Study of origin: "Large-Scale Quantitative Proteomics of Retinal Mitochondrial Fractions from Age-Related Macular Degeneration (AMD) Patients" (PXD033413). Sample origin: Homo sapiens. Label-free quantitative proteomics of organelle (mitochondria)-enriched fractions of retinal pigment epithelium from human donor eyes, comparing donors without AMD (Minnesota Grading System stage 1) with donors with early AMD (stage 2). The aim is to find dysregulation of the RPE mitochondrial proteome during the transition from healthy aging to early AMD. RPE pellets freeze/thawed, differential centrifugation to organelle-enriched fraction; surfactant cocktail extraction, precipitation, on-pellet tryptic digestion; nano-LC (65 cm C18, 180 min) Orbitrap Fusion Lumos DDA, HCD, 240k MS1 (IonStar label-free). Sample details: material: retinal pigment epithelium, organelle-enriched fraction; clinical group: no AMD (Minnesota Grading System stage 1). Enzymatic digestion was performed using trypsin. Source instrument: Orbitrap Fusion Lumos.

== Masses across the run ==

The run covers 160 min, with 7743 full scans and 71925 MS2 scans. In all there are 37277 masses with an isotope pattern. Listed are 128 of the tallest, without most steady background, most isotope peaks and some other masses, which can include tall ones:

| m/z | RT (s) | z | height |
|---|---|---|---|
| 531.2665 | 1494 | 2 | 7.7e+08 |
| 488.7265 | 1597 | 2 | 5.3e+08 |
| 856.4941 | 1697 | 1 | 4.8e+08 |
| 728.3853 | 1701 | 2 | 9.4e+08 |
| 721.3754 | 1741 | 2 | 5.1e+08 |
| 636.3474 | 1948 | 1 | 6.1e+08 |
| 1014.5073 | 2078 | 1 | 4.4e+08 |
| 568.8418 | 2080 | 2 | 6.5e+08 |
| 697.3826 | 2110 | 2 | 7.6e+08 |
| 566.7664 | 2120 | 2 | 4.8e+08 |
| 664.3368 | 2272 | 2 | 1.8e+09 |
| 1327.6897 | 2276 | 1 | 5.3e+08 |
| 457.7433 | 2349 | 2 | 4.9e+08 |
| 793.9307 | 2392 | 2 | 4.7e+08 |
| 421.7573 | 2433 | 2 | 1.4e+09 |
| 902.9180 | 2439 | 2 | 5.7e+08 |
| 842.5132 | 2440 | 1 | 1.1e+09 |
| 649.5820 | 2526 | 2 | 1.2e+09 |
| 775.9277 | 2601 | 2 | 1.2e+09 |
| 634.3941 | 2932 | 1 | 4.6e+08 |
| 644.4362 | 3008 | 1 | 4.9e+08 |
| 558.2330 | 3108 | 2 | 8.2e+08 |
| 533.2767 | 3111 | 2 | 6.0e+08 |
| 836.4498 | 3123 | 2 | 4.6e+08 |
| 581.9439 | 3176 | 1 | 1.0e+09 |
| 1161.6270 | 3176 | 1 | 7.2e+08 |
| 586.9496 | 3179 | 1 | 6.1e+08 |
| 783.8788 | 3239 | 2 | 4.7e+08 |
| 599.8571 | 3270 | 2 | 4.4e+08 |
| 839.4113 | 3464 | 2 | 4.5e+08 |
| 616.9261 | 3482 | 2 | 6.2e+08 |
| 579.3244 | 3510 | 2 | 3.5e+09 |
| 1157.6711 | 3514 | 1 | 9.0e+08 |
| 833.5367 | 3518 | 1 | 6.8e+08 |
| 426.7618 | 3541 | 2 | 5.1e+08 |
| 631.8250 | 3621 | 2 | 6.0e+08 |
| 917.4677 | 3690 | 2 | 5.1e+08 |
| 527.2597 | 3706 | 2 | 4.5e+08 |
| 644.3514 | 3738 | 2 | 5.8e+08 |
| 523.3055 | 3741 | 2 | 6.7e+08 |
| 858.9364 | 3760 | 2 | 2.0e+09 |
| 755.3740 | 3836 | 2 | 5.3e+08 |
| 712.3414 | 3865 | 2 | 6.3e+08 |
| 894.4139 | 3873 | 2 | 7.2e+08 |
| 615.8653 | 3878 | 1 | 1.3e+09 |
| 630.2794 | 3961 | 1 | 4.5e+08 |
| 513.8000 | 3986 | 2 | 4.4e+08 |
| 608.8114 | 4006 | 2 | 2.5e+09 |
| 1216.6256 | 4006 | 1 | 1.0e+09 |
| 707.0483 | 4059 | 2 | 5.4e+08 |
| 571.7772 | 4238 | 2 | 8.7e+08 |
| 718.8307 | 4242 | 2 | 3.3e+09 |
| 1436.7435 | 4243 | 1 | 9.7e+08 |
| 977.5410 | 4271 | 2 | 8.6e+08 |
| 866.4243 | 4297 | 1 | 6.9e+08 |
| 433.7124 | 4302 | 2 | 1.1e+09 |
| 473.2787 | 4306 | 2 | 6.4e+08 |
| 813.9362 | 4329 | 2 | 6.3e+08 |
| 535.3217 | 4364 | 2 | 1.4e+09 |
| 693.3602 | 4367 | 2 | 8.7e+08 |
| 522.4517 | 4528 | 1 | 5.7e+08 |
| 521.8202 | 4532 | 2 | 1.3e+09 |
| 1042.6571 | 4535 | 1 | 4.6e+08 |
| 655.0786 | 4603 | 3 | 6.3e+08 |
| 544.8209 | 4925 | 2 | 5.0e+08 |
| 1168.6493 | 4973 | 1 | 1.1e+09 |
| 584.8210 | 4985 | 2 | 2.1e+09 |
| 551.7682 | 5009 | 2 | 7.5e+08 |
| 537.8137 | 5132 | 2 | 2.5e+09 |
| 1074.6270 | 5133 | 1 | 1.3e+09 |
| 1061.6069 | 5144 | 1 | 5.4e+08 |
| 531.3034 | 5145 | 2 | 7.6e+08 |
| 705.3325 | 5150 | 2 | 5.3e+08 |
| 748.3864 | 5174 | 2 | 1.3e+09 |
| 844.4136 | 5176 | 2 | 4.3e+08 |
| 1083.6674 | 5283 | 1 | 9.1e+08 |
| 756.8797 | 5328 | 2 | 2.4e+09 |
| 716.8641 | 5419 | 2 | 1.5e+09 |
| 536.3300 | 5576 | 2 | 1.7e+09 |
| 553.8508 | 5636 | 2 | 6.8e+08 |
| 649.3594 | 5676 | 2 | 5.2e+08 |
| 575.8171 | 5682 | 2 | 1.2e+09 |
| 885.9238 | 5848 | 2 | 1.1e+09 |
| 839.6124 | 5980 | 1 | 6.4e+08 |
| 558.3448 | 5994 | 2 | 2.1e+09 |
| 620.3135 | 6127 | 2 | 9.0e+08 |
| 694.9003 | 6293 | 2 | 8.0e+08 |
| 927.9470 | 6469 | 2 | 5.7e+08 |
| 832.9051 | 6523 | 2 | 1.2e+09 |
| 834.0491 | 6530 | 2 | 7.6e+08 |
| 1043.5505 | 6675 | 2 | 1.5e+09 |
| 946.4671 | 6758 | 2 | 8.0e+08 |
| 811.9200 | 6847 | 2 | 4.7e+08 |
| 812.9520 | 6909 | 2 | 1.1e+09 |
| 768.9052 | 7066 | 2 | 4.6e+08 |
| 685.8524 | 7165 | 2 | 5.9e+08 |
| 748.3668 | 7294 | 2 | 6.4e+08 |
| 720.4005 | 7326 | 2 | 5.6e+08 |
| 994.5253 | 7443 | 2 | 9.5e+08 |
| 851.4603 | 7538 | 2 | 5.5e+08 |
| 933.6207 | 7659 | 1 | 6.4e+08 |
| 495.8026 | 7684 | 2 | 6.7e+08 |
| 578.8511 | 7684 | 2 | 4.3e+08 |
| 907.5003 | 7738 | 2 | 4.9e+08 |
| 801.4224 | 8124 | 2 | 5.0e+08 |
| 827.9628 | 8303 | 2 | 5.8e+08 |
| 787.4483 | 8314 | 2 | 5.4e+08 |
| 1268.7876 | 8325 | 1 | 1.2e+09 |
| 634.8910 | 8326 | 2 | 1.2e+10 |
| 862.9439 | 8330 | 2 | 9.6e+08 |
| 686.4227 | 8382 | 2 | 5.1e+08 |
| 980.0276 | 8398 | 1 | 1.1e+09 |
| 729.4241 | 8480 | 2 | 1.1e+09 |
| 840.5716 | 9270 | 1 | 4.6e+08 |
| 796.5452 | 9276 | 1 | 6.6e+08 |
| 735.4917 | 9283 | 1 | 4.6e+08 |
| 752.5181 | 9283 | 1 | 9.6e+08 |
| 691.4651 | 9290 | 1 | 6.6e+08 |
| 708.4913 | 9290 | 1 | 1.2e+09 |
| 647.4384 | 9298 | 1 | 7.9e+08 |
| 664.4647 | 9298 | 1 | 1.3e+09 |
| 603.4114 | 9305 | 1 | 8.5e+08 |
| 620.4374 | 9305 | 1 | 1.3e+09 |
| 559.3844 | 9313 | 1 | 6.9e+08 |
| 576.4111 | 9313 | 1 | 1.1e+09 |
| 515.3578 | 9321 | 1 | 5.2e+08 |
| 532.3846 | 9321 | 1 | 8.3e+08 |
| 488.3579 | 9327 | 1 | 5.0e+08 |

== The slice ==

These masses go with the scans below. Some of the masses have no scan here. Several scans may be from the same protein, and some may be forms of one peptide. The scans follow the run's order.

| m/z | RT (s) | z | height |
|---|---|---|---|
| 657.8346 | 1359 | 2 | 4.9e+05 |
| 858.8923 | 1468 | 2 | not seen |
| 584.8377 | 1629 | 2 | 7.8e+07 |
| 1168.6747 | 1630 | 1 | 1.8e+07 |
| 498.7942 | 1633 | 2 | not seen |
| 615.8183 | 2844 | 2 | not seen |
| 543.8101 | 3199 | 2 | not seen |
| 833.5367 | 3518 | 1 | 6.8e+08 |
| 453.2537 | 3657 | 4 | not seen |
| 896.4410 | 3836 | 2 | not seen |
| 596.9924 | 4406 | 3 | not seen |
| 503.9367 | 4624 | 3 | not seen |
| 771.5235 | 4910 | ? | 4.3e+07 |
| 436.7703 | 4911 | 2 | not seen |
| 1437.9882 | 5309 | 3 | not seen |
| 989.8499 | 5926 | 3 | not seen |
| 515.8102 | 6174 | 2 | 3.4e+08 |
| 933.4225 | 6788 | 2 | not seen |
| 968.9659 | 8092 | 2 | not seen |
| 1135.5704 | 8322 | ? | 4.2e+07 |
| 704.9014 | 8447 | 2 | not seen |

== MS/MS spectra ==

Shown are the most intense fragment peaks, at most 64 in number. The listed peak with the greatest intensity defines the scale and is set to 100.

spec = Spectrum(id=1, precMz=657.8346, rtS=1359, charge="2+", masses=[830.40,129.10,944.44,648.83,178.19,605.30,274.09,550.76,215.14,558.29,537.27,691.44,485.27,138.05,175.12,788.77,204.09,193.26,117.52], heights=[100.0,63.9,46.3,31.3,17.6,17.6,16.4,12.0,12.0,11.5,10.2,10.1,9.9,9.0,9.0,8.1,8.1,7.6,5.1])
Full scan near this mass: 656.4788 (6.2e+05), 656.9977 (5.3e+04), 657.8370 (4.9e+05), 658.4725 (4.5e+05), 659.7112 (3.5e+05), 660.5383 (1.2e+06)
Identified fragments:
175.12,y1+ +R
605.30,y5+
830.40,y7+ +PQ
944.44,y8+ +N
485.27,b4+
215.14,a2+
648.83,prec-H2O++
First choice: ELKNPQETAER [90%]

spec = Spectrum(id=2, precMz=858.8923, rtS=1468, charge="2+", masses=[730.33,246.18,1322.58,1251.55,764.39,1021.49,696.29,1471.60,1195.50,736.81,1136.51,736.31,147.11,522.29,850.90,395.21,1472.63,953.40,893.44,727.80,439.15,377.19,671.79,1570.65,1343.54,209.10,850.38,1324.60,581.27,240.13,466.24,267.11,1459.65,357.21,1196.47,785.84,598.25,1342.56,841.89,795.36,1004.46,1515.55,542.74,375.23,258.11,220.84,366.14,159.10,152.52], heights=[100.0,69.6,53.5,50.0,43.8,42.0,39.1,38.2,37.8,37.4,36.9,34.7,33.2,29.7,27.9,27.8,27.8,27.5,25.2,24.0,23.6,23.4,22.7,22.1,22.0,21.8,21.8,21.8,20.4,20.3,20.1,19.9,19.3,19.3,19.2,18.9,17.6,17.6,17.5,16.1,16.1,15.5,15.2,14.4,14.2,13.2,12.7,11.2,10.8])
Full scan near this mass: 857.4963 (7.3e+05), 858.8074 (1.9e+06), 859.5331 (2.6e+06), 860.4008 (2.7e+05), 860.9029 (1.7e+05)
Identified fragments:
147.11,y1+ +K
246.18,y2+ +V
375.23,y3+ +E
522.29,y4+ +F
764.39,y7+ +GGQ
893.44,y8+ +E
1021.49,y9+ +Q
1136.51,y10+ +D
1251.55,y11+ +D
1322.58,y12+ +A
1459.65,y13+ +H
730.33,y13++
395.21,b3+ +KEH
466.24,b4+ +A
581.27,b5+ +D
696.29,b6+ +D
953.40,b8+ +QE
1195.50,b11+ +GGQ
598.25,b11++
1342.56,b12+ +F
671.79,b12++
1471.60,b13+ +E
736.31,b13++
1570.65,b14+ +V
785.84,b14++
357.21,y3-H2O+
1004.46,y9-NH3+
240.13,b2-H2O+
377.19,b3-H2O+
727.80,b13-NH3++
850.38,prec-NH3++
209.10,HA internal
258.11,QE internal
267.11,EH internal
439.15,HADD internal
736.81,b13++ isotope
First choice: KEHADDQEGGQFEVK [99%]

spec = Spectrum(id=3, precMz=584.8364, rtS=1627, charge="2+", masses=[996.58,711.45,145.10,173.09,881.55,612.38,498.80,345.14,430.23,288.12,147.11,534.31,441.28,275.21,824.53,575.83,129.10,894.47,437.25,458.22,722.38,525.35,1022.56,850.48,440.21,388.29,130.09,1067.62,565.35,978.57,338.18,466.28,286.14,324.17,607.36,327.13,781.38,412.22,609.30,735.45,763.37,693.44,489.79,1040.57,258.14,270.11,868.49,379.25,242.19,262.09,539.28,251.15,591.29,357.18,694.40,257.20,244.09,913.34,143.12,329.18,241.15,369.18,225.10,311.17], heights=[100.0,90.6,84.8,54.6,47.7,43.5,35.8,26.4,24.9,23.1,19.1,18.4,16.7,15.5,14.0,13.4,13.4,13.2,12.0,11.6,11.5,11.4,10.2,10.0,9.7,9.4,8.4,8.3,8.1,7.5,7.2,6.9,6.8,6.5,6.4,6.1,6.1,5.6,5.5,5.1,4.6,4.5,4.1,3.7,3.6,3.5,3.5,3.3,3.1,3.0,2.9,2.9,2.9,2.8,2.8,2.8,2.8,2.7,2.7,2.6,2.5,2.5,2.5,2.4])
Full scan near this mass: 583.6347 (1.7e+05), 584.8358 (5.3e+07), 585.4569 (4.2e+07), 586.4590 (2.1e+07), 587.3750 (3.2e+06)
Identified fragments:
147.11,y1+ +K
275.21,y2+ +K
388.29,y3+ +L
525.35,y4+ +H
612.38,y5+ +S
711.45,y6+ +V
824.53,y7+ +I
881.55,y8+ +G
441.28,y8++
996.58,y9+ +D
498.80,y9++
1067.62,y10+ +A
534.31,y10++
173.09,b2+ +TA
288.12,b3+ +D
345.14,b4+ +G
458.22,b5+ +I
781.38,b8+ +VSH
894.47,b9+ +L
1022.56,b10+ +K
129.10,y1-H2O+
130.09,y1-NH3+
257.20,y2-H2O+
693.44,y6-H2O+
978.57,y9-H2O+
489.79,y9-H2O++
270.11,b3-H2O+
327.13,b4-H2O+
440.21,b5-H2O+
539.28,b6-H2O+
763.37,b8-H2O+
145.10,a2+
430.23,a5+
575.83,prec-H2O++
225.10,SH internal
242.19,LK internal
244.09,ADG internal
251.15,HL internal
286.14,DGI internal
324.17,VSH internal
338.18,SHL internal
357.18,ADGI internal
379.25,HLK internal
437.25,IVSH internal
466.28,SHLK internal
First choice: TADGIVSHLKK [99%]

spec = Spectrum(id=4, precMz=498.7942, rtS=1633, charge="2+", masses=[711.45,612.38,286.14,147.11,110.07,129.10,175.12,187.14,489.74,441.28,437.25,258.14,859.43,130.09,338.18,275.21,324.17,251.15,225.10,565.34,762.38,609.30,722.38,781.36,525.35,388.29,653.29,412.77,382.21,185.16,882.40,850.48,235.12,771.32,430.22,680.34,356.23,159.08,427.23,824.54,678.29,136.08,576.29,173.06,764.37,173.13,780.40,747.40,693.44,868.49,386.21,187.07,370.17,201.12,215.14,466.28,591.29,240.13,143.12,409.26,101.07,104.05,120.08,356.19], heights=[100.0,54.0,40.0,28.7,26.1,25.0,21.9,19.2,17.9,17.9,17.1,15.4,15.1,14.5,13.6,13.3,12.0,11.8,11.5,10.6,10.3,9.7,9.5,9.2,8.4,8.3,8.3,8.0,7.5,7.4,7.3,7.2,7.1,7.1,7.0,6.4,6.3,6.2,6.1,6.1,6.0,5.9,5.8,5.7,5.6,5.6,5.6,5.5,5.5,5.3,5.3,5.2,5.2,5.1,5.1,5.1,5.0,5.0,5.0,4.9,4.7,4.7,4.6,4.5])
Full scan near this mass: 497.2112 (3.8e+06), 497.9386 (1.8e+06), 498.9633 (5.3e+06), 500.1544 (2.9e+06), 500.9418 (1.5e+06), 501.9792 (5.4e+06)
Against scan 3, this peptide measures about 172.08 Da lighter. The peaks in common include that scan's y1+, y2+, y3+, y4+, y5+, y6+, y7+ and y8++. Moved by the same mass: scan 3's b4+ to 173.06 (b2+ here), b5+ to 286.14 (b3+ here), b8+ to 609.30 (b6+ here), b9+ to 722.38 (b7+ here), b10+ to 850.48 (b8+ here).
Identified fragments:
147.11,y1+ +K
275.21,y2+ +K
388.29,y3+ +L
525.35,y4+ +H
612.38,y5+ +S
711.45,y6+ +V
356.23,y6++
824.54,y7+ +I
412.77,y7++
441.28,y8++ +G
173.06,b2+ +DG
286.14,b3+ +I
609.30,b6+ +VSH
722.38,b7+ +L
850.48,b8+ +K
129.10,y1-H2O+
130.09,y1-NH3+
693.44,y6-H2O+
591.29,b6-H2O+
258.14,a3+
225.10,SH internal
251.15,HL internal
324.17,VSH internal
338.18,SHL internal
437.25,IVSH internal
110.07,imm. H
First choice: DGIVSHLKK [99%]

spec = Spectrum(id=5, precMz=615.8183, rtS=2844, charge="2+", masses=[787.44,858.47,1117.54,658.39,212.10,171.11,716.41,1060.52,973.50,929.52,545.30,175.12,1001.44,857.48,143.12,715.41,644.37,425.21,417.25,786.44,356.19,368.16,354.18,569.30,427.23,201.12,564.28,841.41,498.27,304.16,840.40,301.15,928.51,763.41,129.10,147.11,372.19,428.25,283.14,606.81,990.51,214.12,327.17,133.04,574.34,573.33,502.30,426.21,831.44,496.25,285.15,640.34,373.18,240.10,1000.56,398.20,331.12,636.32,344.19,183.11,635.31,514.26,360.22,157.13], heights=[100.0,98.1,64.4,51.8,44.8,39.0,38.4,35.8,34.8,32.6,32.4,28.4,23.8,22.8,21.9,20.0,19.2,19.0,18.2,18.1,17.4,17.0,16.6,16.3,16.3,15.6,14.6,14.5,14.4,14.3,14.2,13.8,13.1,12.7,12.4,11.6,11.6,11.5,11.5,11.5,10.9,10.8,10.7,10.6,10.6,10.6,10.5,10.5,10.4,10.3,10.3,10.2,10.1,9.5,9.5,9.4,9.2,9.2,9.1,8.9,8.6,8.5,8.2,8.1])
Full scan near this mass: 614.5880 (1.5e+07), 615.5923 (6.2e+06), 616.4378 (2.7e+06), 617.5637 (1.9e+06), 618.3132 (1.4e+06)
Identified fragments:
175.12,y1+ +R
304.16,y2+ +E
417.25,y3+ +I
545.30,y4+ +Q
658.39,y5+ +L
787.44,y6+ +E
858.47,y7+ +A
973.50,y8+ +D
1060.52,y9+ +S
1117.54,y10+ +G
171.11,b2+ +LG
373.18,b4+ +SD
143.12,a2+
606.81,prec-H2O++
331.12,GSDA internal
First choice: LGSDAELQIER [99%]

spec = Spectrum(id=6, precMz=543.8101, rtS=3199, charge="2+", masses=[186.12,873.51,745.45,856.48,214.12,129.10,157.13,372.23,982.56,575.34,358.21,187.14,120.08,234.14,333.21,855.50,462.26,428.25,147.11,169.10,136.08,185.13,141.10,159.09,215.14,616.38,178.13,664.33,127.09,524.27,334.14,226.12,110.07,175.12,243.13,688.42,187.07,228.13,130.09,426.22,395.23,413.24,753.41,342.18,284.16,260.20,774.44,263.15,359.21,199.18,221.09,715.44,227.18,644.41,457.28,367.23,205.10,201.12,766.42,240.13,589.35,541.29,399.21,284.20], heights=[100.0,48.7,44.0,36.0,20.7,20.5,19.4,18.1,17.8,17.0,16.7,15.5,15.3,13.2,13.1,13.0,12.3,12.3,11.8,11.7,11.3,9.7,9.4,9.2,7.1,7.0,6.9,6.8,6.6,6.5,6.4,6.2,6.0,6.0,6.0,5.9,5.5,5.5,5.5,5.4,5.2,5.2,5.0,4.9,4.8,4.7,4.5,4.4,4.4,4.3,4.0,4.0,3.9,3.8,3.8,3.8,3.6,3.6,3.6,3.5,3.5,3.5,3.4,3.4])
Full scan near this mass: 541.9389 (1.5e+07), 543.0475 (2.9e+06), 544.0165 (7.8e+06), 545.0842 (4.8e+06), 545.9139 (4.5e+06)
Identified fragments:
147.11,y1+ +K
234.14,y2+ +S
333.21,y3+ +V
462.26,y4+ +E
575.34,y5+ +L
688.42,y6+ +I
745.45,y7+ +G
873.51,y8+ +Q
214.12,b2+ +NV
342.18,b3+ +Q
399.21,b4+ +G
129.10,y1-H2O+
130.09,y1-NH3+
855.50,y8-H2O+
856.48,y8-NH3+
428.25,y8-H2O++
186.12,a2+
199.18,IL-CO internal
215.14,LE-CO internal
227.18,IL internal
228.13,VQ internal
243.13,LE internal
284.20,GIL internal
413.24,GILE internal
First choice: NVQGILEVSK [99%]

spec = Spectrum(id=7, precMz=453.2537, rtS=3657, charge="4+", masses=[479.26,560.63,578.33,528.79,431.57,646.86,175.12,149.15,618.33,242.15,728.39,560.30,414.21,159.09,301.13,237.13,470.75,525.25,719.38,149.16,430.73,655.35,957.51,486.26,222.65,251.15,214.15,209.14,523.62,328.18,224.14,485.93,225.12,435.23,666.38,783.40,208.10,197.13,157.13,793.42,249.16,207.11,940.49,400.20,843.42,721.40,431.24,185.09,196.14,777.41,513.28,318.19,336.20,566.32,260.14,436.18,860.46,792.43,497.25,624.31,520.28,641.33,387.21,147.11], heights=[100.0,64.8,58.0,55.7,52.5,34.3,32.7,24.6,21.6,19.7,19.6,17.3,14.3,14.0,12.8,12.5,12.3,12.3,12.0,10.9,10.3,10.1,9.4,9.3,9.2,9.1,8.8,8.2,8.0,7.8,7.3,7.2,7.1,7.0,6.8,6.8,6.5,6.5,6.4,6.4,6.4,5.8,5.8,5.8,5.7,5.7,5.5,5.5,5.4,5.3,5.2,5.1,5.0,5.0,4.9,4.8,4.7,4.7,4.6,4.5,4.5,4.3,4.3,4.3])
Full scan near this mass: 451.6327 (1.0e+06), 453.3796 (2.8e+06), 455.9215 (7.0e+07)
Identified fragments:
175.12,y1+ +R
222.65,y3++ +LR
860.46,y7+
430.73,y7++
957.51,y8+ +P
479.26,y8++
528.79,y9++ +V
578.33,y10++ +V
646.86,y11++ +H
431.57,y11+++
728.39,y12++ +Y
485.93,y12+++
523.62,y13+++ +L
242.15,b2+ +LQ
655.35,b5+ +LYH
328.18,b5++
843.42,y7-NH3+
940.49,y8-NH3+
470.75,y8-NH3++
520.28,y9-NH3++
719.38,y12-H2O++
224.14,b2-H2O+
225.12,b2-NH3+
214.15,a2+
185.09,PS internal
197.13,VP internal
209.14,HV-CO internal
237.13,HV internal
301.13,YH internal
336.20,HVV internal
400.20,YHV internal
414.21,LYH internal
513.28,LYHV internal
486.26,y12+++ isotope
First choice: LQLYHVVPSAEELRR [99%]

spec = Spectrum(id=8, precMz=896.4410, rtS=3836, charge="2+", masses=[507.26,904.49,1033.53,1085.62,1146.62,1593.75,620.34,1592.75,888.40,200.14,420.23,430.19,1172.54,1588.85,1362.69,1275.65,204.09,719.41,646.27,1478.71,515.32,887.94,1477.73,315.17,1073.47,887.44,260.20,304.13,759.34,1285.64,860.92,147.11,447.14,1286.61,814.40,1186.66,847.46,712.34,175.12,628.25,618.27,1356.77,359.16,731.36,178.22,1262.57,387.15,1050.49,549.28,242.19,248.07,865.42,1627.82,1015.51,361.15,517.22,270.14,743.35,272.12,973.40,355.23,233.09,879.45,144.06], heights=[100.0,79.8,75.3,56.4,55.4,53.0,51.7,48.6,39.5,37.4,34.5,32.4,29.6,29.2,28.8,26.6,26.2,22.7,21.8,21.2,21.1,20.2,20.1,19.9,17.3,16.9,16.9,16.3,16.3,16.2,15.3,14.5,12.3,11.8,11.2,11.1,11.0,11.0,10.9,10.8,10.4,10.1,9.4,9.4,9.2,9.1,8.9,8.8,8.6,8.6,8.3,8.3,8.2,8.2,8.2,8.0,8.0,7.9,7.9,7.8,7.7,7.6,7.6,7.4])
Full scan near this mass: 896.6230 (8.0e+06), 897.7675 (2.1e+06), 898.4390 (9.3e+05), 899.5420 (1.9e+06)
Identified fragments:
147.11,y1+ +K
260.20,y2+ +L
420.23,y3+ +C[Carbamidomethyl]
507.26,y4+ +S
620.34,y5+ +I
719.41,y6+ +V
847.46,y7+ +Q
904.49,y8+ +G
1033.53,y9+ +E
1146.62,y10+ +L
1275.65,y11+ +E
1362.69,y12+ +S
1477.73,y13+ +D
1592.75,y14+ +D
860.92,y15++ +K
200.14,b2+ +AK
315.17,b3+ +D
430.19,b4+ +D
517.22,b5+ +S
646.27,b6+ +E
759.34,b7+ +L
888.40,b8+ +E
1073.47,b10+ +GQ
1172.54,b11+ +V
1285.64,b12+ +I
242.19,y2-H2O+
1015.51,y9-H2O+
628.25,b6-H2O+
618.27,a6+
887.44,prec-H2O++
887.94,prec-NH3++
248.07,SC[Carbamidomethyl] internal
359.16,KDD internal
361.15,ISC[Carbamidomethyl] internal
1593.75,y14+ isotope
First choice: AKDDSELEGQVISC[Carbamidomethyl]LK [99%]

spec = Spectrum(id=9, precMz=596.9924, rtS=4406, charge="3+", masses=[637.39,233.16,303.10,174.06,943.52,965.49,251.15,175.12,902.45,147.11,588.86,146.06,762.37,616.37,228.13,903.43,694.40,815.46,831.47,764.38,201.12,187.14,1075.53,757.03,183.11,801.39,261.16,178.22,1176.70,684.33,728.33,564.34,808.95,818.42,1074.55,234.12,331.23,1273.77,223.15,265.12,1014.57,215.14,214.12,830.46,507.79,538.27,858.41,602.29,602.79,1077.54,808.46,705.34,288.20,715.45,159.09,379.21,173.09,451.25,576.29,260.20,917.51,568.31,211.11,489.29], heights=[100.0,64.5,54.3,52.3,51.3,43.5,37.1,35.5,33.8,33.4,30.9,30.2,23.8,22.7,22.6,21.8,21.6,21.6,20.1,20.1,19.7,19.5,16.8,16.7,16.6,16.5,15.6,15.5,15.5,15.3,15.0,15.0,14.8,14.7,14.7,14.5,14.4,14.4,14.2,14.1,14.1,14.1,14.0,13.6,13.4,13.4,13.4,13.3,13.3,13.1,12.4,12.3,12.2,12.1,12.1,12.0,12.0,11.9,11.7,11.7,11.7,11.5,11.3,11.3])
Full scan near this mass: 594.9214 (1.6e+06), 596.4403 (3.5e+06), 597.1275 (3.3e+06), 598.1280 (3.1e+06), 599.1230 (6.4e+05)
Identified fragments:
147.11,y1+ +K
260.20,y2+ +L
331.23,y3+ +A
1176.70,y10+
588.86,y10++
1273.77,y11+ +P
637.39,y11++
694.40,y12++ +N
808.46,y14++ +EV
174.06,b1+ +[Acetyl]-M
303.10,b2+ +E
146.06,a1+
808.95,y14++ isotope
First choice: [Acetyl]-MEVNPPKQEHLLALK [99%]

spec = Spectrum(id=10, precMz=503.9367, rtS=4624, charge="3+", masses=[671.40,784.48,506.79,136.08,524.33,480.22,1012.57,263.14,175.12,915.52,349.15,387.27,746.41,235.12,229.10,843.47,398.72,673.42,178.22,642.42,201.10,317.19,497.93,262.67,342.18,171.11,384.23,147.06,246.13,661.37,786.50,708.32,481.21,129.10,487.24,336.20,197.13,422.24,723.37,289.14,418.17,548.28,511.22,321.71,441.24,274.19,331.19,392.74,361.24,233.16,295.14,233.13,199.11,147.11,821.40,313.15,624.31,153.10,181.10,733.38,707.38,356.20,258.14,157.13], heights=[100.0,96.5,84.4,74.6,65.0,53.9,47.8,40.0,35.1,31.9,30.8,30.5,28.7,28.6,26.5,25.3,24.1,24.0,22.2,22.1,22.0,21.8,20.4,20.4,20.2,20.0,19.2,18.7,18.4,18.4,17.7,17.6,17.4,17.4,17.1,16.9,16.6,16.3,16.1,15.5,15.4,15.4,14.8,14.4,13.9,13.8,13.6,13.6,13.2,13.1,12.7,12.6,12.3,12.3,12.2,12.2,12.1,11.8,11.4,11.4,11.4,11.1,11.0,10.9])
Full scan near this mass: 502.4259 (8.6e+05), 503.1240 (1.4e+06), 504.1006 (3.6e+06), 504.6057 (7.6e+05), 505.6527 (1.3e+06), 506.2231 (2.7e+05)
Identified fragments:
175.12,y1+ +R
274.19,y2+ +V
387.27,y3+ +L
524.33,y4+ +H
262.67,y4++
671.40,y5+ +F
336.20,y5++
784.48,y6+ +L
392.74,y6++
915.52,y7+ +M
1012.57,y8+ +P
506.79,y8++
384.23,y6-NH3++
480.22,b5-H2O+
708.32,b7-H2O+
821.40,b8-H2O+
497.93,prec-H2O+++
171.11,PT-CO internal
181.10,PT-H2O internal
199.11,PT internal
201.10,PM-CO internal
229.10,PM internal
295.14,PTN-H2O internal
313.15,PTN internal
342.18,PML internal
First choice: QGPTNPMLFHLVR [99%]

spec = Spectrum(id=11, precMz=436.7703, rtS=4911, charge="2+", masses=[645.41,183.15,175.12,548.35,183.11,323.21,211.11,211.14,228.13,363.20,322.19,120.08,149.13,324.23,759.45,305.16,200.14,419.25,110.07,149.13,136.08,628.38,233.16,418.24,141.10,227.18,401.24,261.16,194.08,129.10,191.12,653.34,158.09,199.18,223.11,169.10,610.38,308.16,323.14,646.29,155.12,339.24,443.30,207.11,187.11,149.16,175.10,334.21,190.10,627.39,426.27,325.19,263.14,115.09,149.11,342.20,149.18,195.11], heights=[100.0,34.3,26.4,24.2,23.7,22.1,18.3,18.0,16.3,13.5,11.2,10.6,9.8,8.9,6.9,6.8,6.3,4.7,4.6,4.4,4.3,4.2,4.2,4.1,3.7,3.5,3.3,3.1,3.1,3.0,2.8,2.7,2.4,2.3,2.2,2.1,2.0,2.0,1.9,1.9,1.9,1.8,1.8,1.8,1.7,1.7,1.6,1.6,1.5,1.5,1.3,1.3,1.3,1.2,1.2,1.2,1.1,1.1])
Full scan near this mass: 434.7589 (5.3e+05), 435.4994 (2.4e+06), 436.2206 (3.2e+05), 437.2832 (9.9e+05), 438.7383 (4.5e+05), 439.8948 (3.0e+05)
Identified fragments:
175.12,y1+ +R
322.19,y2+ +F
548.35,y4+ +IL
645.41,y5+ +P
323.21,y5++
759.45,y6+ +N
228.13,b2+ +LN
325.19,b3+ +P
158.09,y1-NH3+
305.16,y2-NH3+
418.24,y3-NH3+
628.38,y5-NH3+
211.11,b2-NH3+
308.16,b3-NH3+
200.14,a2+
183.15,PI-CO internal
199.18,IL-CO internal
211.14,PI internal
227.18,IL internal
233.16,LF-CO internal
261.16,LF internal
324.23,PIL internal
120.08,imm. F
First choice: LNPILFR [98%]

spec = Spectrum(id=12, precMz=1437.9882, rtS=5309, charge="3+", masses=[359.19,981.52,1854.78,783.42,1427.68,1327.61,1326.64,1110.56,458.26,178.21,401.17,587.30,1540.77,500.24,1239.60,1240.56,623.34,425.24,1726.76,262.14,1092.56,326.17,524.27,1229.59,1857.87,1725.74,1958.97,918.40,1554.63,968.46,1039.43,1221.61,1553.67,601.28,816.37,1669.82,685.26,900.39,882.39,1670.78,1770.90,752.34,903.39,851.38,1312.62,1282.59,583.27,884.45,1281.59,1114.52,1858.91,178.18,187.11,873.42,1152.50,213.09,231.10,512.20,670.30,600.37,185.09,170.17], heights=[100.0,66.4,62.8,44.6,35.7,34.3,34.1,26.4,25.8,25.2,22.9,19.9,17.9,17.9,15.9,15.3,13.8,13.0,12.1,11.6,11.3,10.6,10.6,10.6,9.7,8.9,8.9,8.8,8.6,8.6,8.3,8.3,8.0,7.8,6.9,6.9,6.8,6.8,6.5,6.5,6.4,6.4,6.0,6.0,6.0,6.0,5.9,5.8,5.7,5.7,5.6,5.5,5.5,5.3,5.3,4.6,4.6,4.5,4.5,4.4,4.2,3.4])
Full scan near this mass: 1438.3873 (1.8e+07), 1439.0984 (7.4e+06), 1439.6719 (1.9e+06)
Identified fragments:
262.14,y2+ +DK
359.19,y3+ +P
458.26,y4+ +V
587.30,y5+ +E
783.42,y7+ +PV
981.52,y9+ +PT
1110.56,y10+ +E
1239.60,y11+ +E
1326.64,y12+ +S
1427.68,y13+ +T
1540.77,y14+ +L
1669.82,y15+ +E
1857.87,y17+ +ST
1229.59,y23++
816.37,b7+
903.39,b8+ +S
1553.67,b14+
1725.74,b16+ +TA
1854.78,b17+ +E
1092.56,y10-H2O+
1221.61,y11-H2O+
685.26,b6-H2O+
187.11,a2+
185.09,SP internal
213.09,PD internal
231.10,ET internal
326.17,PVE internal
401.17,PSTD internal
425.24,PVEV internal
500.24,PSTDV internal
524.27,PTPVE internal
601.28,PSTDVT internal
623.34,PTPVEV internal
1726.76,b16+ isotope
First choice: DVEETELSAEHSPETAEPSTDVTSTELTSEEPTPVEVPDK [99%]

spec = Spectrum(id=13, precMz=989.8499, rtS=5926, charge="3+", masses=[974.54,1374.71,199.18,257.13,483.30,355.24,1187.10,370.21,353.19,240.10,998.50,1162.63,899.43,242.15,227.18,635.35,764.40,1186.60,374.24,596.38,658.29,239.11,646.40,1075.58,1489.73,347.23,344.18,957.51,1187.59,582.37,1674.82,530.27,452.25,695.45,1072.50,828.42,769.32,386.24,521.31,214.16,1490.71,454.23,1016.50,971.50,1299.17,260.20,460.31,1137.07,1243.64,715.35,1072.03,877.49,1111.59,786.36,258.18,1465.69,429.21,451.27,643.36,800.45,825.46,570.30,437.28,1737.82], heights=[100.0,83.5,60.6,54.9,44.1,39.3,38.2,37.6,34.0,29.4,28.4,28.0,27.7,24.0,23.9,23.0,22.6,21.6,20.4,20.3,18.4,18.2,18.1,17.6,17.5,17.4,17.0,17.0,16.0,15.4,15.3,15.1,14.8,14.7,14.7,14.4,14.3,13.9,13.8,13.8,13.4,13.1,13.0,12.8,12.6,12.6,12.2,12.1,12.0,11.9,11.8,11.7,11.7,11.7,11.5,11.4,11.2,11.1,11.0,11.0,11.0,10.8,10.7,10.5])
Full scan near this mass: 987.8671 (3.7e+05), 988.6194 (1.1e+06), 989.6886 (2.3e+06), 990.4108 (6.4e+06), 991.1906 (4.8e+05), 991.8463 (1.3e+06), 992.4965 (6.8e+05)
Identified fragments:
260.20,y2+ +IK
374.24,y3+ +N
521.31,y4+ +F
635.35,y5+ +N
764.40,y6+ +E
877.49,y7+ +L
974.54,y8+ +P
1075.58,y9+ +T
1162.63,y10+ +S
1374.71,y12+ +PD
1489.73,y13+ +D
1674.82,y15+ +GQ
1016.50,y18++ +NDK
1137.07,y20++ +IQ
1186.60,y21++ +V
227.18,b2+ +II
355.24,b3+ +Q
483.30,b4+ +Q
596.38,b5+ +I
695.45,b6+ +V
957.51,y8-NH3+
199.18,a2+
214.16,IQ-CO internal
242.15,IQ internal
257.13,QQ internal
370.21,IQQ internal
429.21,DKGQ internal
454.23,PLEN internal
715.35,PLENFN internal
1187.10,y21++ isotope
First choice: IIQQIVIQNDKGQDPDSTPLENFNIK [99%]

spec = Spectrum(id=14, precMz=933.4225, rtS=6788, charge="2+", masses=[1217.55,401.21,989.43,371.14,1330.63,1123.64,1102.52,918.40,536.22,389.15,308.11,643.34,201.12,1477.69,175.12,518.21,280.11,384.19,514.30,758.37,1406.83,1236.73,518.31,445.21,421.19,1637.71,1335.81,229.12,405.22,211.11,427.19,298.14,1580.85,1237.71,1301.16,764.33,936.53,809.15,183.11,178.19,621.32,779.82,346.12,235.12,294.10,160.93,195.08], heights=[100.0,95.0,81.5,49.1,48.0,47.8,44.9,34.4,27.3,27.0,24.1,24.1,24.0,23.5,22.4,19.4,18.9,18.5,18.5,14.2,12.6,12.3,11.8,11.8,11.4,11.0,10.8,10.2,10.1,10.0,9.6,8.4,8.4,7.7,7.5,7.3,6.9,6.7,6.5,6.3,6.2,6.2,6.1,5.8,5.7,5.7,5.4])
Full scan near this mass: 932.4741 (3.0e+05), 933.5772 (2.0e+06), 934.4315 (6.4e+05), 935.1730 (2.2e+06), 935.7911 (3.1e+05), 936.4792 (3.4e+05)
Identified fragments:
175.12,y1+ +R
401.21,y3+ +PE
514.30,y4+ +I
643.34,y5+ +E
758.37,y6+ +D
918.40,y7+ +C[Carbamidomethyl]
989.43,y8+ +A
1102.52,y9+ +I
1217.55,y10+ +D
1330.63,y11+ +I
1477.69,y12+ +F
1637.71,y13+ +C[Carbamidomethyl]
229.12,b2+ +EV
389.15,b3+ +C[Carbamidomethyl]
536.22,b4+ +F
764.33,b6+ +ID
384.19,y3-NH3+
211.11,b2-H2O+
371.14,b3-H2O+
518.21,b4-H2O+
201.12,a2+
280.11,C[Carbamidomethyl]F-CO internal
308.11,C[Carbamidomethyl]F internal
421.19,C[Carbamidomethyl]FI internal
First choice: EVC[Carbamidomethyl]FIDIAC[Carbamidomethyl]DEIPER [99%]

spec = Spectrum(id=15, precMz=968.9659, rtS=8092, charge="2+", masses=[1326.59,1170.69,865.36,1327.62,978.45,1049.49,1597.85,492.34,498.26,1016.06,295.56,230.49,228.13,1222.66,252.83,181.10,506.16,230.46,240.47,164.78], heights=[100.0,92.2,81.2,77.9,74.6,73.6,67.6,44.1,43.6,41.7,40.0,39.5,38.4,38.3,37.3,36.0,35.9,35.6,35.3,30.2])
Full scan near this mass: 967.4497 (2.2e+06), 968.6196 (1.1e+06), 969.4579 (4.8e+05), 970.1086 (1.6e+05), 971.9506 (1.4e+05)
Identified fragments: none made
First choice: unassigned

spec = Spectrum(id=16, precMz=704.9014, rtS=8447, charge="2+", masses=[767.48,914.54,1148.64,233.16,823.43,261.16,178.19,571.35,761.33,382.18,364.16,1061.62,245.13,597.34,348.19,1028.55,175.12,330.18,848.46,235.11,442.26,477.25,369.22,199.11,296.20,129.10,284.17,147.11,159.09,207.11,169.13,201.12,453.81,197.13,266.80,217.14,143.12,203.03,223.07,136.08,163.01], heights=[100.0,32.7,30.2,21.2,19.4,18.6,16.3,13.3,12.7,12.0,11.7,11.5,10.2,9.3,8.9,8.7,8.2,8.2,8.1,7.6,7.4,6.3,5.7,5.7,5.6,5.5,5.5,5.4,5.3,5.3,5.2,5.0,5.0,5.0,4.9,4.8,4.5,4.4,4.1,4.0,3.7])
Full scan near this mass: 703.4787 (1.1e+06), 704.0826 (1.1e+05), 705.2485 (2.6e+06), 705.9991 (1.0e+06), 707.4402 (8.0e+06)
Identified fragments:
175.12,y1+ +R
571.35,y5+
767.48,y7+ +PV
914.54,y8+ +F
1061.62,y9+ +F
1148.64,y10+ +S
261.16,b2+ +IF
348.19,b3+ +S
330.18,b3-H2O+
477.25,b4-H2O+
233.16,a2+
169.13,PV-CO internal
197.13,PV internal
201.12,VT internal
207.11,FS-CO internal
217.14,FP-CO internal
235.11,FS internal
245.13,FP internal
296.20,VPV internal
364.16,FSF-H2O internal
382.18,FSF internal
First choice: IFSFFPVPVTVR [99%]

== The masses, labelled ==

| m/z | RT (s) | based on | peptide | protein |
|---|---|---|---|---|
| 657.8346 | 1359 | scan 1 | ELKNPQETAER | RARS2 |
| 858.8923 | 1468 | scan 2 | KEHADDQEGGQFEVK | MFAP3L |
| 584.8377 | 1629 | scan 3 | TADGIVSHLKK | PDIA3 |
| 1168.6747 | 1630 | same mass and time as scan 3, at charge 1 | TADGIVSHLKK | PDIA3 |
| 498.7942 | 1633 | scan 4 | DGIVSHLKK | PDIA3 |
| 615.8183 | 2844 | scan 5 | LGSDAELQIER | FKBP9 |
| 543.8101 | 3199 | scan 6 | NVQGILEVSK | NAXD |
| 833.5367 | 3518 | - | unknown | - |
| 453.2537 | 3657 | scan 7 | LQLYHVVPSAEELRR | ARHGEF37 |
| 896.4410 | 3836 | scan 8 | AKDDSELEGQVISC[Carbamidomethyl]LK | GLG1 |
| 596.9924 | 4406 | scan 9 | [Acetyl]-MEVNPPKQEHLLALK | TRAPPC13 |
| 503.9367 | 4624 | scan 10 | QGPTNPMLFHLVR | TRPM7 |
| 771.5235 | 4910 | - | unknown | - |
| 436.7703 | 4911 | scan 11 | LNPILFR | DDOST |
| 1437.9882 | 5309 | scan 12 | DVEETELSAEHSPETAEPSTDVTSTELTSEEPTPVEVPDK | MFAP3L |
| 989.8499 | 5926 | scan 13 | IIQQIVIQNDKGQDPDSTPLENFNIK | DAAM1 |
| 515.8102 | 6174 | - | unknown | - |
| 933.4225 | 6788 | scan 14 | EVC[Carbamidomethyl]FIDIAC[Carbamidomethyl]DEIPER | PITPNC1 |
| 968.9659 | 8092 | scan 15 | unknown | - |
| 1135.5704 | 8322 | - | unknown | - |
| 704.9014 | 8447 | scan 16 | IFSFFPVPVTVR | ANKH |

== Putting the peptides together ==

- Scans 2 and 12: 2 peptides of Microfibrillar-associated protein 3-like (MFAP3L, O75121). These scans cover residues 327-381 of its 409 residues.
- Scans 3 and 4: 2 peptides of Protein disulfide-isomerase A3 (PDIA3, P30101). These scans cover residues 120-130 of its 505 residues.